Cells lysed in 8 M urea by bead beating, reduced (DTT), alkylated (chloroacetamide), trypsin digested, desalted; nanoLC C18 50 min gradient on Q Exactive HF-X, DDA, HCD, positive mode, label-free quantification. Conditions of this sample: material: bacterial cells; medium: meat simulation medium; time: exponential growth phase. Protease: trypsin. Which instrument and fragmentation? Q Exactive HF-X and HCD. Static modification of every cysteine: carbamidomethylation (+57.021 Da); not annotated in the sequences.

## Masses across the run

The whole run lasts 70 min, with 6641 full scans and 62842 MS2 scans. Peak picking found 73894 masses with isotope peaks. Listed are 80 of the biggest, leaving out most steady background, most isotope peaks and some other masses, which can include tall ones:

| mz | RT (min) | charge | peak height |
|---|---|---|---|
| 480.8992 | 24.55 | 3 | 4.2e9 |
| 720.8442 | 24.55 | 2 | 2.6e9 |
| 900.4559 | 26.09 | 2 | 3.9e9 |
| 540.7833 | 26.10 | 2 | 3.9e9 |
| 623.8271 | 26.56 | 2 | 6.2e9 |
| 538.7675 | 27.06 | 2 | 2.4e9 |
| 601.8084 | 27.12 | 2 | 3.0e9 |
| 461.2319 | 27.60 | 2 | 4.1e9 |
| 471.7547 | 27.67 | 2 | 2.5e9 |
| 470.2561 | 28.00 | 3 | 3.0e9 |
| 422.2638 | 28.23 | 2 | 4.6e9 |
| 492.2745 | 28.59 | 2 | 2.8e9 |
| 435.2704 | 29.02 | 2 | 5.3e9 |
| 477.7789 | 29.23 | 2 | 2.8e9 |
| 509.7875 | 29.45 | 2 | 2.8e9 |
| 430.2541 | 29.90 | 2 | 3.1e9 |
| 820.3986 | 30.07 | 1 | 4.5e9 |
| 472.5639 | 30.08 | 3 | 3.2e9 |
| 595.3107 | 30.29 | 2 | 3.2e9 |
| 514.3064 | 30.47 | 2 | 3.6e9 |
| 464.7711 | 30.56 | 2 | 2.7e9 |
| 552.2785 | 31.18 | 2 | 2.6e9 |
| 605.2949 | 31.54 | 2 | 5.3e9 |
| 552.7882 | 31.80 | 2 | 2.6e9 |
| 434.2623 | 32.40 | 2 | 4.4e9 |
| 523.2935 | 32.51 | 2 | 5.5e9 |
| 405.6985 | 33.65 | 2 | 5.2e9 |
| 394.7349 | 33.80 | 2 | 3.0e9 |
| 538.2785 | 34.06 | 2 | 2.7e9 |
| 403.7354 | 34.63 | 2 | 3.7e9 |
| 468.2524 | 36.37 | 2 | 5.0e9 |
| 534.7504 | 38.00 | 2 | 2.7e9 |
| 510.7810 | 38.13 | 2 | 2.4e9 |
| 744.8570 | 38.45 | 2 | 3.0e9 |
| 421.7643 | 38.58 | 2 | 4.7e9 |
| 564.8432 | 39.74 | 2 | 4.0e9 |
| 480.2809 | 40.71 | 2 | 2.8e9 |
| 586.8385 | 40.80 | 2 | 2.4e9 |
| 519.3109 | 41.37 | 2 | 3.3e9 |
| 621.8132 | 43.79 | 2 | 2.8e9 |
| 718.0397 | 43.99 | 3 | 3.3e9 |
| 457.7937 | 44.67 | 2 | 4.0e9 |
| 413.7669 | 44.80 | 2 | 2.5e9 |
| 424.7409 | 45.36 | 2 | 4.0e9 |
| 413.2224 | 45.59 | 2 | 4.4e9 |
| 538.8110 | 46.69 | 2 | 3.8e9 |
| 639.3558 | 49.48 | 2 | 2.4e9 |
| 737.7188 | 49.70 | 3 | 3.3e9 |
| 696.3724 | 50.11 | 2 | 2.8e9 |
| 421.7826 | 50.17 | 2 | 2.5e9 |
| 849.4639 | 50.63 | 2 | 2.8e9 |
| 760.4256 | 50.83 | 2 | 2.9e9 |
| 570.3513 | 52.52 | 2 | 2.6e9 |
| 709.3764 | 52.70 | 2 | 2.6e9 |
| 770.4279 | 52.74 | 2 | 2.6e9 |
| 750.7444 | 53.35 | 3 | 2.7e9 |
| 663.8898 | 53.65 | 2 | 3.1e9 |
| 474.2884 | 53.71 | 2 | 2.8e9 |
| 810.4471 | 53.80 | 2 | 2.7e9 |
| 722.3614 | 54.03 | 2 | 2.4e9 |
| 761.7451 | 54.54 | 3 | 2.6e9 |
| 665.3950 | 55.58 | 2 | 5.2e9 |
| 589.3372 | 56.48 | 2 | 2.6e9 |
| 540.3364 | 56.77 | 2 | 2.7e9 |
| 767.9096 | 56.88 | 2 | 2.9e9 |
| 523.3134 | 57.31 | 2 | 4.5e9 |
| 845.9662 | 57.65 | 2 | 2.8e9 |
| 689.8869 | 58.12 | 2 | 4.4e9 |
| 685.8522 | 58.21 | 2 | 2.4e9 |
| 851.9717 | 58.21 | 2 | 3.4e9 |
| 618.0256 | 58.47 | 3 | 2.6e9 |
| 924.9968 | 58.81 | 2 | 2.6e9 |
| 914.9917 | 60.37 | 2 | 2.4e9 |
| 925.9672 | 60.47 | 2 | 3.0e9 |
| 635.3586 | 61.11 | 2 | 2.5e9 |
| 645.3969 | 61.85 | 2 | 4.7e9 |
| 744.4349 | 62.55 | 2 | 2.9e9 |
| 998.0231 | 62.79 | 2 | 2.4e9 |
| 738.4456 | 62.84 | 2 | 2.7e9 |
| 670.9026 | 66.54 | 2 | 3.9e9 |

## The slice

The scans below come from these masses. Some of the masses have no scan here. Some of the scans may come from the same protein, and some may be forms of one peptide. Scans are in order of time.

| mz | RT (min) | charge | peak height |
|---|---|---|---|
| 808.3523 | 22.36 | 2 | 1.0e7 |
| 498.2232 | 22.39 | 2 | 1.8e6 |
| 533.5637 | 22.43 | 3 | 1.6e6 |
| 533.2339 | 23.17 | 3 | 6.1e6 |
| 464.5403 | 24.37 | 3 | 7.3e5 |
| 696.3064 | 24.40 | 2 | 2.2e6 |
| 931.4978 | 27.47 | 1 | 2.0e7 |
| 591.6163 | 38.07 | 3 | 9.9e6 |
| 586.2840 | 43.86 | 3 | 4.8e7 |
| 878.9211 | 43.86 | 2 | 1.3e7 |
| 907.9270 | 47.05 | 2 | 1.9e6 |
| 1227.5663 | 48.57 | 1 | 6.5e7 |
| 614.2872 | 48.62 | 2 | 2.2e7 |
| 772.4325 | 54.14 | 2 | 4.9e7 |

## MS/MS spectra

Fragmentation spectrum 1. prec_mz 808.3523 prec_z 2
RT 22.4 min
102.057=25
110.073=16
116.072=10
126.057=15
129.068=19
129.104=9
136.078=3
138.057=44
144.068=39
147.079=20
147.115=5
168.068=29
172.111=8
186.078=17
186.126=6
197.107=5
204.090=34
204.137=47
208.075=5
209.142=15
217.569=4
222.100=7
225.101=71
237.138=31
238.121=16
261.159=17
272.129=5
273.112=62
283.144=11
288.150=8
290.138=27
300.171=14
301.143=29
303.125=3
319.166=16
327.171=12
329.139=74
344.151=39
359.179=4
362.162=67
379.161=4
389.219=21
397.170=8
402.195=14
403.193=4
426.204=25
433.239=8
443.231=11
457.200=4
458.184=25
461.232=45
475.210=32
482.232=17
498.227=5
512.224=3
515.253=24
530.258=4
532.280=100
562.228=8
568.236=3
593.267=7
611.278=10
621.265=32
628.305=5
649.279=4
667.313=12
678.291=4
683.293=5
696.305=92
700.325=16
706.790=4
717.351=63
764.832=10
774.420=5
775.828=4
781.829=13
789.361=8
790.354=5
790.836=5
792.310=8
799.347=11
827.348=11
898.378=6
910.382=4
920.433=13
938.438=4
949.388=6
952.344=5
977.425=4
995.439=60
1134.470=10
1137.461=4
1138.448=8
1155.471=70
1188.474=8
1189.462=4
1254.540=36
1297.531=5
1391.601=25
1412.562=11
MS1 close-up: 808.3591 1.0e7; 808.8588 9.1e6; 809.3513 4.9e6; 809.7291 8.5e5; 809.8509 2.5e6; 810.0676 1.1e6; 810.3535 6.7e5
Assigned peaks: 696.31 is y12(2+); 225.10 is b2; 1155.47 is y10; 362.16 is b3; 995.44 is y9; 204.14 is y2; 461.23 is b4; 344.15 is b3-18; 1254.54 is y11; 621.27 is b5; 237.14 is int(HV); 1391.60 is y12; 482.23 is y4; 319.17 is y3; 110.07 is imm(H); 209.14 is int(HV-28); 667.31 is y6; 827.35 is y7; 799.35 is precursor-18(2+); 1412.56 is b12; 764.83 is y13(2+); 1134.47 is b10; 129.10 is y1-18; 1138.45 is y10-17; 397.17 is int(HVC); 433.24 is a4; 789.36 is b7; 593.27 is y5-17; 949.39 is b8; 186.13 is y2-18; 898.38 is y8; 147.12 is y1; 498.23 is y9(2+); 1297.53 is b11; 197.11 is a2; 706.79 is b12(2+); 977.43 is y9-18; 1137.46 is y10-18; 649.28 is b11(2+); 136.08 is imm(Y)
Likeliest peptide: SHHVCPACGQYDGK - confident

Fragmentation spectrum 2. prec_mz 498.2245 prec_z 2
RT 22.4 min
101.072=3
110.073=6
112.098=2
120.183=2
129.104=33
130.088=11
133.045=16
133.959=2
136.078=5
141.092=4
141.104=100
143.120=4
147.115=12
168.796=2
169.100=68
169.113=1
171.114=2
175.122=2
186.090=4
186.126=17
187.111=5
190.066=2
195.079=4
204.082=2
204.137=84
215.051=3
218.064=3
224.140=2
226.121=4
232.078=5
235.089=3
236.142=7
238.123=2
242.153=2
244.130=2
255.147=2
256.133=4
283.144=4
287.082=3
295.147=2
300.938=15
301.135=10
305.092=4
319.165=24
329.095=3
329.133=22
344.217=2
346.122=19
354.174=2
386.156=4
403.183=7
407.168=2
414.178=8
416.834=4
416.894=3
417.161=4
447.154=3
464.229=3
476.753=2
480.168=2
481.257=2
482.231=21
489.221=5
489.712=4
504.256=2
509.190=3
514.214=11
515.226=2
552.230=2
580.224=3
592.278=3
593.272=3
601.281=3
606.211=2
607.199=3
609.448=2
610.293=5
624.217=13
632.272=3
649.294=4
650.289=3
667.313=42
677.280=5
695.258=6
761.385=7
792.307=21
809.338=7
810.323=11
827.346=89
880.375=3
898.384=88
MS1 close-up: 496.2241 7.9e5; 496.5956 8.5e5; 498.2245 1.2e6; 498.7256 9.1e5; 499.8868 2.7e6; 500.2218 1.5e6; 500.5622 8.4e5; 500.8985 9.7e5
Against scan 1, the neutral mass is about 620.26 Da lighter. Shared peaks include that scan's y1, y2, y3, y4, y6, y7 and y8. Shifted by that mass: scan 1's b7 to 169.10 (b2 here), b8 to 329.13 (b3 here), b10 to 514.21 (b5 here), b11 to 677.28 (b6 here), b12 to 792.31 (b7 here).
Assigned peaks: 141.10 is a2; 827.35 is y7; 898.38 is y8; 204.14 is y2; 169.10 is b2; 667.31 is y6; 129.10 is y1-18; 319.17 is y3; 329.13 is b3; 482.23 is y4; 792.31 is b7; 346.12 is int(CGQ); 186.13 is y2-18; 133.05 is imm(C(cam)); 147.12 is y1; 514.21 is b5; 810.32 is y7-17; 130.09 is y1-17; 301.14 is a3; 414.18 is y7(2+); 809.34 is y7-18; 136.08 is imm(Y); 232.08 is int(AC); 677.28 is b6; 610.29 is y5; 187.11 is y2-17; 489.22 is precursor-18(2+); 186.09 is int(GQ); 417.16 is int(ACGQ); 386.16 is b4; 489.71 is precursor-17(2+); 880.38 is y8-18; 218.06 is int(CG); 101.07 is imm(Q); 650.29 is y6-17; 592.28 is y5-18; 509.19 is int(CGQY); 204.08 is int(AC-28); 190.07 is int(CG-28)
Likeliest peptide: PACGQYDGK - confident

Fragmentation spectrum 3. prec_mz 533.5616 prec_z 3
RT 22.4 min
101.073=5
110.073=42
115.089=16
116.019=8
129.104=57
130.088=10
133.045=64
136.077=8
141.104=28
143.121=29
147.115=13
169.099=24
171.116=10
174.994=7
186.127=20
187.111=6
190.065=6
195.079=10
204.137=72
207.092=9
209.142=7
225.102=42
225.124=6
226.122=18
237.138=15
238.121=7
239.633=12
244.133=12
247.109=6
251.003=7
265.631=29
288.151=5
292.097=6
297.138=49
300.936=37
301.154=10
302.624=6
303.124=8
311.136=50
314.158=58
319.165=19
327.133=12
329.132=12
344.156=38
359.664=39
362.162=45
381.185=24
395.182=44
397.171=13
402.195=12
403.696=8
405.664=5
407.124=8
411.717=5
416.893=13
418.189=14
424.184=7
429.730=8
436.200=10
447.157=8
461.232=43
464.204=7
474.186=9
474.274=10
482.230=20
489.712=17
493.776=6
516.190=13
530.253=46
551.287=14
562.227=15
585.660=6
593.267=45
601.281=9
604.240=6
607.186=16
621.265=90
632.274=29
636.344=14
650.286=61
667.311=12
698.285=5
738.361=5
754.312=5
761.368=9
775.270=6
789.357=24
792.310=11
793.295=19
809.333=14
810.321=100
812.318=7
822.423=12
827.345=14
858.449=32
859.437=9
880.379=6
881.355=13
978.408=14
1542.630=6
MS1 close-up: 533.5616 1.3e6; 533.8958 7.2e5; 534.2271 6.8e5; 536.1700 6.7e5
Against scan 1, the neutral mass is about 17.03 Da lighter. The peaks in common include that scan's b3, b4, b5, b7, y1, y2, y3 and y4. Shifted by that mass, divided by the ion's charge: scan 1's y6 to 650.29, y7 to 810.32, y8 to 881.36, y9 to 978.41, y9(2+) to 489.71.
Assigned peaks: 810.32 is y7; 621.27 is b5; 204.14 is y2; 133.05 is imm(C(cam)); 650.29 is y6; 129.10 is y1-18; 311.14 is b5(2+); 297.14 is y5(2+); 593.27 is y5; 362.16 is b3; 395.18 is b7(2+); 461.23 is b4; 110.07 is imm(H); 225.10 is b2; 359.66 is b6(2+); 632.27 is y6-18; 141.10 is int(PA-28); 169.10 is int(PA); 789.36 is b7; 482.23 is y4; 186.13 is y2-18; 793.30 is y7-17; 319.17 is y3; 489.71 is y9(2+); 237.14 is int(HV); 978.41 is y9; 397.17 is int(HVC); 147.12 is y1; 881.36 is y8; 329.13 is int(CPA); 792.31 is y7-18; 301.15 is y3-18; 130.09 is y1-17; 207.09 is b2-18; 447.16 is int(GQ(-17.03)YD); 136.08 is imm(Y); 209.14 is int(HV-28); 187.11 is y2-17; 405.66 is y7(2+)
Likeliest peptide: SHHVCPACGQ(-17.03)YDGK - likely

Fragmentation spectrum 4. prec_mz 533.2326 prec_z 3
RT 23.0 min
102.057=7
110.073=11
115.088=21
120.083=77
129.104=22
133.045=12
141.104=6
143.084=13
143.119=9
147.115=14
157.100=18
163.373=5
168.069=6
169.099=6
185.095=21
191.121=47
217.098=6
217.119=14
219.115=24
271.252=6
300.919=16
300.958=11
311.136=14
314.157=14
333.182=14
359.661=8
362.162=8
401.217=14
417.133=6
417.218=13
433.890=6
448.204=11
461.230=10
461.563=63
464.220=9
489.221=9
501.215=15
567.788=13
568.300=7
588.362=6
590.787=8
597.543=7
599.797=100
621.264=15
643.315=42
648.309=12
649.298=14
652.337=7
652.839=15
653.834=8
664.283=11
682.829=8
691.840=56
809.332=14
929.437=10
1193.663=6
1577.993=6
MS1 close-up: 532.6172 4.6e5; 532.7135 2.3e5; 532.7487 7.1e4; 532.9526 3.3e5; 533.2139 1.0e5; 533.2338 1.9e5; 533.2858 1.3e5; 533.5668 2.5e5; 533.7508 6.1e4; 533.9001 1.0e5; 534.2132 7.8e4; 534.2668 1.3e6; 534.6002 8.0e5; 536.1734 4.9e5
Assigned peaks: 129.10 is y1-18; 621.26 is b5; 809.33 is y7; 649.30 is y6; 311.14 is b5(2+); 147.12 is y1; 133.05 is imm(C(cam)); 110.07 is imm(H); 461.23 is b4; 464.22 is y4; 489.22 is y9(2+); 359.66 is b6(2+); 362.16 is b3
Likeliest peptide: SHHVCPACGQYD(-18.01)GK - unlikely

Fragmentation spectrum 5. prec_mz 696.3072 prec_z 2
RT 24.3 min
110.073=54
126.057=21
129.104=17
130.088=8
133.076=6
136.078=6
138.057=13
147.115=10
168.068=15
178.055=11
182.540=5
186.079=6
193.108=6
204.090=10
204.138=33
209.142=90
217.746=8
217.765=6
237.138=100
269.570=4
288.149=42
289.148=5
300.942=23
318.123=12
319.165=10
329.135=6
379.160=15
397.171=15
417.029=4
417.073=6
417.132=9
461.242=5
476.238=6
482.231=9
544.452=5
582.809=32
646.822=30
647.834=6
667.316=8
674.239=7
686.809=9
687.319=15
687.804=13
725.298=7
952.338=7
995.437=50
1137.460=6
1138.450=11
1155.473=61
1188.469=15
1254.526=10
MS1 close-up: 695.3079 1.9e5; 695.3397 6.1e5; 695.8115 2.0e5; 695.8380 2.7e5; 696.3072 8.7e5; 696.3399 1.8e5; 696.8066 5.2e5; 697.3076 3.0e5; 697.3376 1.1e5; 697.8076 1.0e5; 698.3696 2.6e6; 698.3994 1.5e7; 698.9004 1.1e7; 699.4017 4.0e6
Compared with scan 1, the neutral mass is about 224.09 Da lighter. The peaks in common include that scan's y1, y2, y3, y4, y6, y9, y10 and y11. Moved by the same mass: that scan's b4 to 237.14 (b2 here), b5 to 397.17 (b3 here), b8 to 725.30 (b6 here), b12 to 1188.47 (b10 here).
Assigned peaks: 237.14 is b2; 209.14 is a2; 1155.47 is y10; 110.07 is imm(H); 995.44 is y9; 204.14 is y2; 129.10 is y1-18; 379.16 is b3-18; 1188.47 is b10; 397.17 is b3; 1138.45 is y10-17; 147.12 is y1; 1254.53 is y11; 319.17 is y3; 482.23 is y4; 130.09 is y1-17; 667.32 is y6; 725.30 is b6; 329.14 is int(CPA); 136.08 is imm(Y); 1137.46 is y10-18
Likeliest peptide: HVCPACGQYDGK - confident

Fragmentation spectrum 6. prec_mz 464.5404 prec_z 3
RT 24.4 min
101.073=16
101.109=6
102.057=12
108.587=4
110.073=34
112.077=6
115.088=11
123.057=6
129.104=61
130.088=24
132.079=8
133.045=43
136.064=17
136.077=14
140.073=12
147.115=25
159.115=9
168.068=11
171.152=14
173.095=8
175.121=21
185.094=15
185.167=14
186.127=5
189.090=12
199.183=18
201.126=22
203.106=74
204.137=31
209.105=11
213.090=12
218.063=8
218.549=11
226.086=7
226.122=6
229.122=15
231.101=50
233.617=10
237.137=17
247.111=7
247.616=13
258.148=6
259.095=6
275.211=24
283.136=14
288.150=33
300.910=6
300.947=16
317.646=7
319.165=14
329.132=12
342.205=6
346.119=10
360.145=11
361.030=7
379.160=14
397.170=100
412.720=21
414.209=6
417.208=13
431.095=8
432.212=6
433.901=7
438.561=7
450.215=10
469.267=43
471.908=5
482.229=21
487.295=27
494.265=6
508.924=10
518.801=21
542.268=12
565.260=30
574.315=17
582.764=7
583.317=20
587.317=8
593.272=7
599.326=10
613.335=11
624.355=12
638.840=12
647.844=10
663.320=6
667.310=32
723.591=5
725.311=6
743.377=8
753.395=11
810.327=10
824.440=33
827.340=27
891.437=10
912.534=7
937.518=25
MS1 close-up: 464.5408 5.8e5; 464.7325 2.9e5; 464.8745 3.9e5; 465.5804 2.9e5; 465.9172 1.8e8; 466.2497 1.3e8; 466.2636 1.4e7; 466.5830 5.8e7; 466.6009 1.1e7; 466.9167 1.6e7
Same neutral mass as scan 5, in a different charge state and at about the same time. Recurring here: scan 5's b2, b3, y1, y2, y3, y4 and y6.
Assigned peaks: 397.17 is b3; 129.10 is y1-18; 133.05 is imm(C(cam)); 110.07 is imm(H); 667.31 is y6; 204.14 is y2; 565.26 is b5; 827.34 is y7; 147.12 is y1; 130.09 is y1-17; 482.23 is y4; 237.14 is b2; 101.07 is imm(Q); 136.08 is imm(Y); 379.16 is b3-18; 283.14 is b5(2+); 319.17 is y3; 247.62 is b4(2+); 329.13 is int(CPA); 346.12 is int(CGQ); 810.33 is y7-17; 593.27 is y5-17; 101.11 is imm(K); 186.13 is y2-18
Likeliest peptide: HVCPACGQYDGK - confident

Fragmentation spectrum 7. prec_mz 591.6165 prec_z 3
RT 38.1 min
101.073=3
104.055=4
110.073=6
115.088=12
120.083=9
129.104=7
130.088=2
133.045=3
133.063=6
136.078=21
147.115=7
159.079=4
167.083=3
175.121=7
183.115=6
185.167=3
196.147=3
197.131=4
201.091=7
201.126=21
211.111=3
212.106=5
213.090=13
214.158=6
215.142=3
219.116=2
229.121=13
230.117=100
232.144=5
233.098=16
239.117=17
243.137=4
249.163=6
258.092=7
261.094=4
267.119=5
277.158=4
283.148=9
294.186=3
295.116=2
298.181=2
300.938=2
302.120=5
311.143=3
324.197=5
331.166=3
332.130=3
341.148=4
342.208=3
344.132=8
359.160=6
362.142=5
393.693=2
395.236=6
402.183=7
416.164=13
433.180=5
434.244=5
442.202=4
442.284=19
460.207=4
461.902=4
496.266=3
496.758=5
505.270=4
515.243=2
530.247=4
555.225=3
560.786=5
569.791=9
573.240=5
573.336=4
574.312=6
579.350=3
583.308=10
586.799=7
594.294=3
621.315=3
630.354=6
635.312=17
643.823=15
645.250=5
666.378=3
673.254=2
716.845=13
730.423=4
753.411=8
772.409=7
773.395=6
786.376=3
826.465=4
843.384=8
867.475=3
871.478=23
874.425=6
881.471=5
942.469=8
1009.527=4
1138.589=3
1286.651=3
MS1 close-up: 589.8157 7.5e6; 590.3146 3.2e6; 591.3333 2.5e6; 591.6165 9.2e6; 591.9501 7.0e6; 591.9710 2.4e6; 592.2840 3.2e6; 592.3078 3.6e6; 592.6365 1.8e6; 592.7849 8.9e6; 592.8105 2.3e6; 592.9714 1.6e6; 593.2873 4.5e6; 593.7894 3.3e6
Assigned peaks: 230.12 is y2; 871.48 is b7; 136.08 is imm(Y); 635.31 is b11-17(2+); 239.12 is b2; 643.82 is b11(2+); 213.09 is y2-17; 416.16 is int(PGM(+15.99)N); 772.41 is b6; 586.80 is b10(2+); 402.18 is b3; 110.07 is imm(H); 133.06 is y1; 212.11 is y2-18; 302.12 is int(PGM(+15.99)); 324.20 is int(LEV-18); 104.06 is imm(M); 133.05 is imm(C(cam)); 342.21 is int(LEV); 673.25 is int(PGM(+15.99)NPC)
Likeliest peptide: THYKLEVPGM(+15.99)NPCPN - confident

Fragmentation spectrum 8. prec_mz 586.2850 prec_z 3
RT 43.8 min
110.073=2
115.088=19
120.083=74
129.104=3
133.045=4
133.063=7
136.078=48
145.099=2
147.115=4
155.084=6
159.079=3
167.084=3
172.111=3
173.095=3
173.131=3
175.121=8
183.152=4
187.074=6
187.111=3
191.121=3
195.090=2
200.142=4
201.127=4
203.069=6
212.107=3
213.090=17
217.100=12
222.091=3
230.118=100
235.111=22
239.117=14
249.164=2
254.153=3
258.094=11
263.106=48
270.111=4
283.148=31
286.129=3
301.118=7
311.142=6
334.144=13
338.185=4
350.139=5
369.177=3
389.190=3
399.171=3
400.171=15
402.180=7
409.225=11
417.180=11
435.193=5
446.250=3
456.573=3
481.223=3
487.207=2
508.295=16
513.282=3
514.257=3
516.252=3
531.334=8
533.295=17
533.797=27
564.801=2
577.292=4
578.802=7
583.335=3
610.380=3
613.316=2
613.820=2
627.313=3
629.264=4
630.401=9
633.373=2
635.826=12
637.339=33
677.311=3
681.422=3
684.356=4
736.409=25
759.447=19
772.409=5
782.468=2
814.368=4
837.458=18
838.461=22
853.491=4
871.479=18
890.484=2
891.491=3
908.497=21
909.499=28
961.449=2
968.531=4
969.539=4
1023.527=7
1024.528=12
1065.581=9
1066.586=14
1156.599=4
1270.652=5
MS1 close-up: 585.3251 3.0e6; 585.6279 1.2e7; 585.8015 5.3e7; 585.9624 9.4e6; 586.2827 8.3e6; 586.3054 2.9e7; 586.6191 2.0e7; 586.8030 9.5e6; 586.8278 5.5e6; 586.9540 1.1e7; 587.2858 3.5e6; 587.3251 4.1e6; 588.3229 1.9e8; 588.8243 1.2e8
Compared with scan 7, the neutral mass is about 15.99 Da lighter. The peaks in common include that scan's b2, b3, b6, b7, y1 and y2. Moved by the same mass, divided by the ion's charge: that scan's b10(2+) to 578.80, b11(2+) to 635.83.
Assigned peaks: 230.12 is y2; 136.08 is imm(Y); 871.48 is b7; 213.09 is y2-17; 400.17 is int(PGMN); 239.12 is b2; 635.83 is b11(2+); 133.06 is y1; 578.80 is b10(2+); 402.18 is b3; 1270.65 is b11; 772.41 is b6; 969.54 is b8 M+1; 133.05 is imm(C(cam)); 968.53 is b8; 1156.60 is b10; 684.36 is b12(2+); 513.28 is b9(2+); 254.15 is int(VPG); 627.31 is b11-17(2+); 212.11 is y2-18; 110.07 is imm(H); 487.21 is y4
Likeliest peptide: THYKLEVPGMNPCPN - confident

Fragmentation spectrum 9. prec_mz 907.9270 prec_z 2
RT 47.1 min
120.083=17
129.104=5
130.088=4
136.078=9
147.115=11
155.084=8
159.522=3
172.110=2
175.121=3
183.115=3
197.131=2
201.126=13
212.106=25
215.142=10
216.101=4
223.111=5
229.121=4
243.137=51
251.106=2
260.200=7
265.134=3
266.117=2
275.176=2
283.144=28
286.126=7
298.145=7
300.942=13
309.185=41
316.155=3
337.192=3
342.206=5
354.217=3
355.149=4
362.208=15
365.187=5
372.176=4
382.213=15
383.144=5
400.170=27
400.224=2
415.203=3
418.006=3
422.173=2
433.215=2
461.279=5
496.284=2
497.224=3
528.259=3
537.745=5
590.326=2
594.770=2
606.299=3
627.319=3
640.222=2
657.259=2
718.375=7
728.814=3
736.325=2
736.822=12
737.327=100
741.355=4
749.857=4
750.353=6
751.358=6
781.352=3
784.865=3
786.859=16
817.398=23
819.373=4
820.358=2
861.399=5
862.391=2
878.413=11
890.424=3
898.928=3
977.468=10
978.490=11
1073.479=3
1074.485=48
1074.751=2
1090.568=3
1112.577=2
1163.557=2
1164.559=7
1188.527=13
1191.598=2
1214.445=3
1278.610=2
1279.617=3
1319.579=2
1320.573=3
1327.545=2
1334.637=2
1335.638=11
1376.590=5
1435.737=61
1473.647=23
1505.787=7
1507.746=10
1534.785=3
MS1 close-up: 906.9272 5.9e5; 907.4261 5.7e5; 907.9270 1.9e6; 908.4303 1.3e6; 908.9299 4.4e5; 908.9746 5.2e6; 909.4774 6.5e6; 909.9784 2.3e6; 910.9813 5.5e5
Assigned peaks: 737.33 is y13(2+); 243.14 is b2; 1074.49 is y9; 400.17 is int(PGMN); 817.40 is y7; 1473.65 is y13; 786.86 is y14(2+); 1188.53 is y10; 147.12 is y1; 215.14 is a2; 286.13 is int(PGM); 260.20 is y2; 342.21 is b3; 129.10 is y1-18; 537.75 is y9(2+); 1376.59 is y12; 355.15 is int(PCP); 130.09 is y1-17; 898.93 is precursor-18(2+); 497.22 is int(PGMNP); 627.32 is b6; 1320.57 is y11 M+1; 728.81 is y13-17(2+); 606.30 is y5; 1319.58 is y11; 657.26 is int(PGMNPC); 594.77 is y10(2+); 496.28 is b5
Likeliest peptide: LEVPGMNPCPNCGELK - confident

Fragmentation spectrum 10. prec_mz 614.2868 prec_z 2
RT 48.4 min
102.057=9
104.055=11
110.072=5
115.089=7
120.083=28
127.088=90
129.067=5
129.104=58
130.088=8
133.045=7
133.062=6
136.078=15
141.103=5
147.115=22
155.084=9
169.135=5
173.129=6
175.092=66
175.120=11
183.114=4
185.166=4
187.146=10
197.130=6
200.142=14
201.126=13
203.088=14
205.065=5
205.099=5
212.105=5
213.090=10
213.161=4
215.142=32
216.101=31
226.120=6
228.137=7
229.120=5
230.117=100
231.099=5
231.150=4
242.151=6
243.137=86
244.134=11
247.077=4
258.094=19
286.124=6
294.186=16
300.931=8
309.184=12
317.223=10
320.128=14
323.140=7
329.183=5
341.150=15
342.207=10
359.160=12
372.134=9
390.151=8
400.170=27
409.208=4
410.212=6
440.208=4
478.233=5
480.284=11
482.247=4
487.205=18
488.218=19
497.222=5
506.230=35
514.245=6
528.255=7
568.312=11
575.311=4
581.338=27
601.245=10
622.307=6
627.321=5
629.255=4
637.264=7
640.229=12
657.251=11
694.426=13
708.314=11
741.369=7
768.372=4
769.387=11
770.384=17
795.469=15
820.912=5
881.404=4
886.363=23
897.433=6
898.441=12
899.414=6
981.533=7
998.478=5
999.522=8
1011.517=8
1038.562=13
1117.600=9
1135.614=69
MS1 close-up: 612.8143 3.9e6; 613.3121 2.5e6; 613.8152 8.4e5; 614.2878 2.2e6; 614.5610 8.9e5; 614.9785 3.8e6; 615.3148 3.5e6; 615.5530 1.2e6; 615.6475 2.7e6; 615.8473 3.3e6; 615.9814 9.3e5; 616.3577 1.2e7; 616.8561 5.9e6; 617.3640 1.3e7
Compared with scan 8, the neutral mass is about 529.27 Da lighter. Shared peaks include that scan's y1, y2 and y4. Shifted by that mass: that scan's b6 to 243.14 (b2 here), b7 to 342.21 (b3 here), b10 to 627.32 (b6 here), b11 to 741.37 (b7 here).
Assigned peaks: 230.12 is y2; 243.14 is b2; 215.14 is a2; 400.17 is int(PGMN); 886.36 is y8; 487.21 is y4; 104.06 is imm(M); 342.21 is b3; 601.25 is y5; 213.09 is y2-17; 102.06 is imm(E); 390.15 is y3; 133.05 is imm(C(cam)); 741.37 is b7; 286.12 is int(PGM); 133.06 is y1; 627.32 is b6; 497.22 is int(PGMNP); 212.11 is y2-18
Likeliest peptide: LEVPGMNPCPN - confident

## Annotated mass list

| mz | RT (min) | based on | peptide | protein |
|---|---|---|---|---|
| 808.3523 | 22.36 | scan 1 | SHHVCPACGQYDGK | rpmF |
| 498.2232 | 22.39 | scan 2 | PACGQYDGK | rpmF |
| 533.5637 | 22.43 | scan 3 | SHHVCPACGQ(-17.03)YDGK (uncertain) | rpmF, if the peptide is right |
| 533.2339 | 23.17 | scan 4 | SHHVCPACGQYD(-18.01)GK (only a guess) | rpmF, if the peptide is right |
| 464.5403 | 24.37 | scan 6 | HVCPACGQYDGK | rpmF |
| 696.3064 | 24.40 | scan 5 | HVCPACGQYDGK | rpmF |
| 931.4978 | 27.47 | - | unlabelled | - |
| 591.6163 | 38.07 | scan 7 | THYKLEVPGM(+15.99)NPCPN | rpmF |
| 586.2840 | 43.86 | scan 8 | THYKLEVPGMNPCPN | rpmF |
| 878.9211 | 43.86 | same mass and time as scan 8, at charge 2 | THYKLEVPGMNPCPN | rpmF |
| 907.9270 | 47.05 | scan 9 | LEVPGMNPCPNCGELK | rpmF |
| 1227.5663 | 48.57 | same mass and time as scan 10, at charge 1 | LEVPGMNPCPN | rpmF |
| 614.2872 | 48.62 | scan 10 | LEVPGMNPCPN | rpmF |
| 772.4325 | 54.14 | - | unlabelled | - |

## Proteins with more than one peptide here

- Scans 1, 2, 5, 6, 7, 8, 9 and 10: 6 peptides of Large ribosomal subunit protein bL32 (rpmF, A0AAW9JWX2). These scans cover residues 18-37 and 39-52 of its 59 residues. Scans 3 and 4 may belong here too.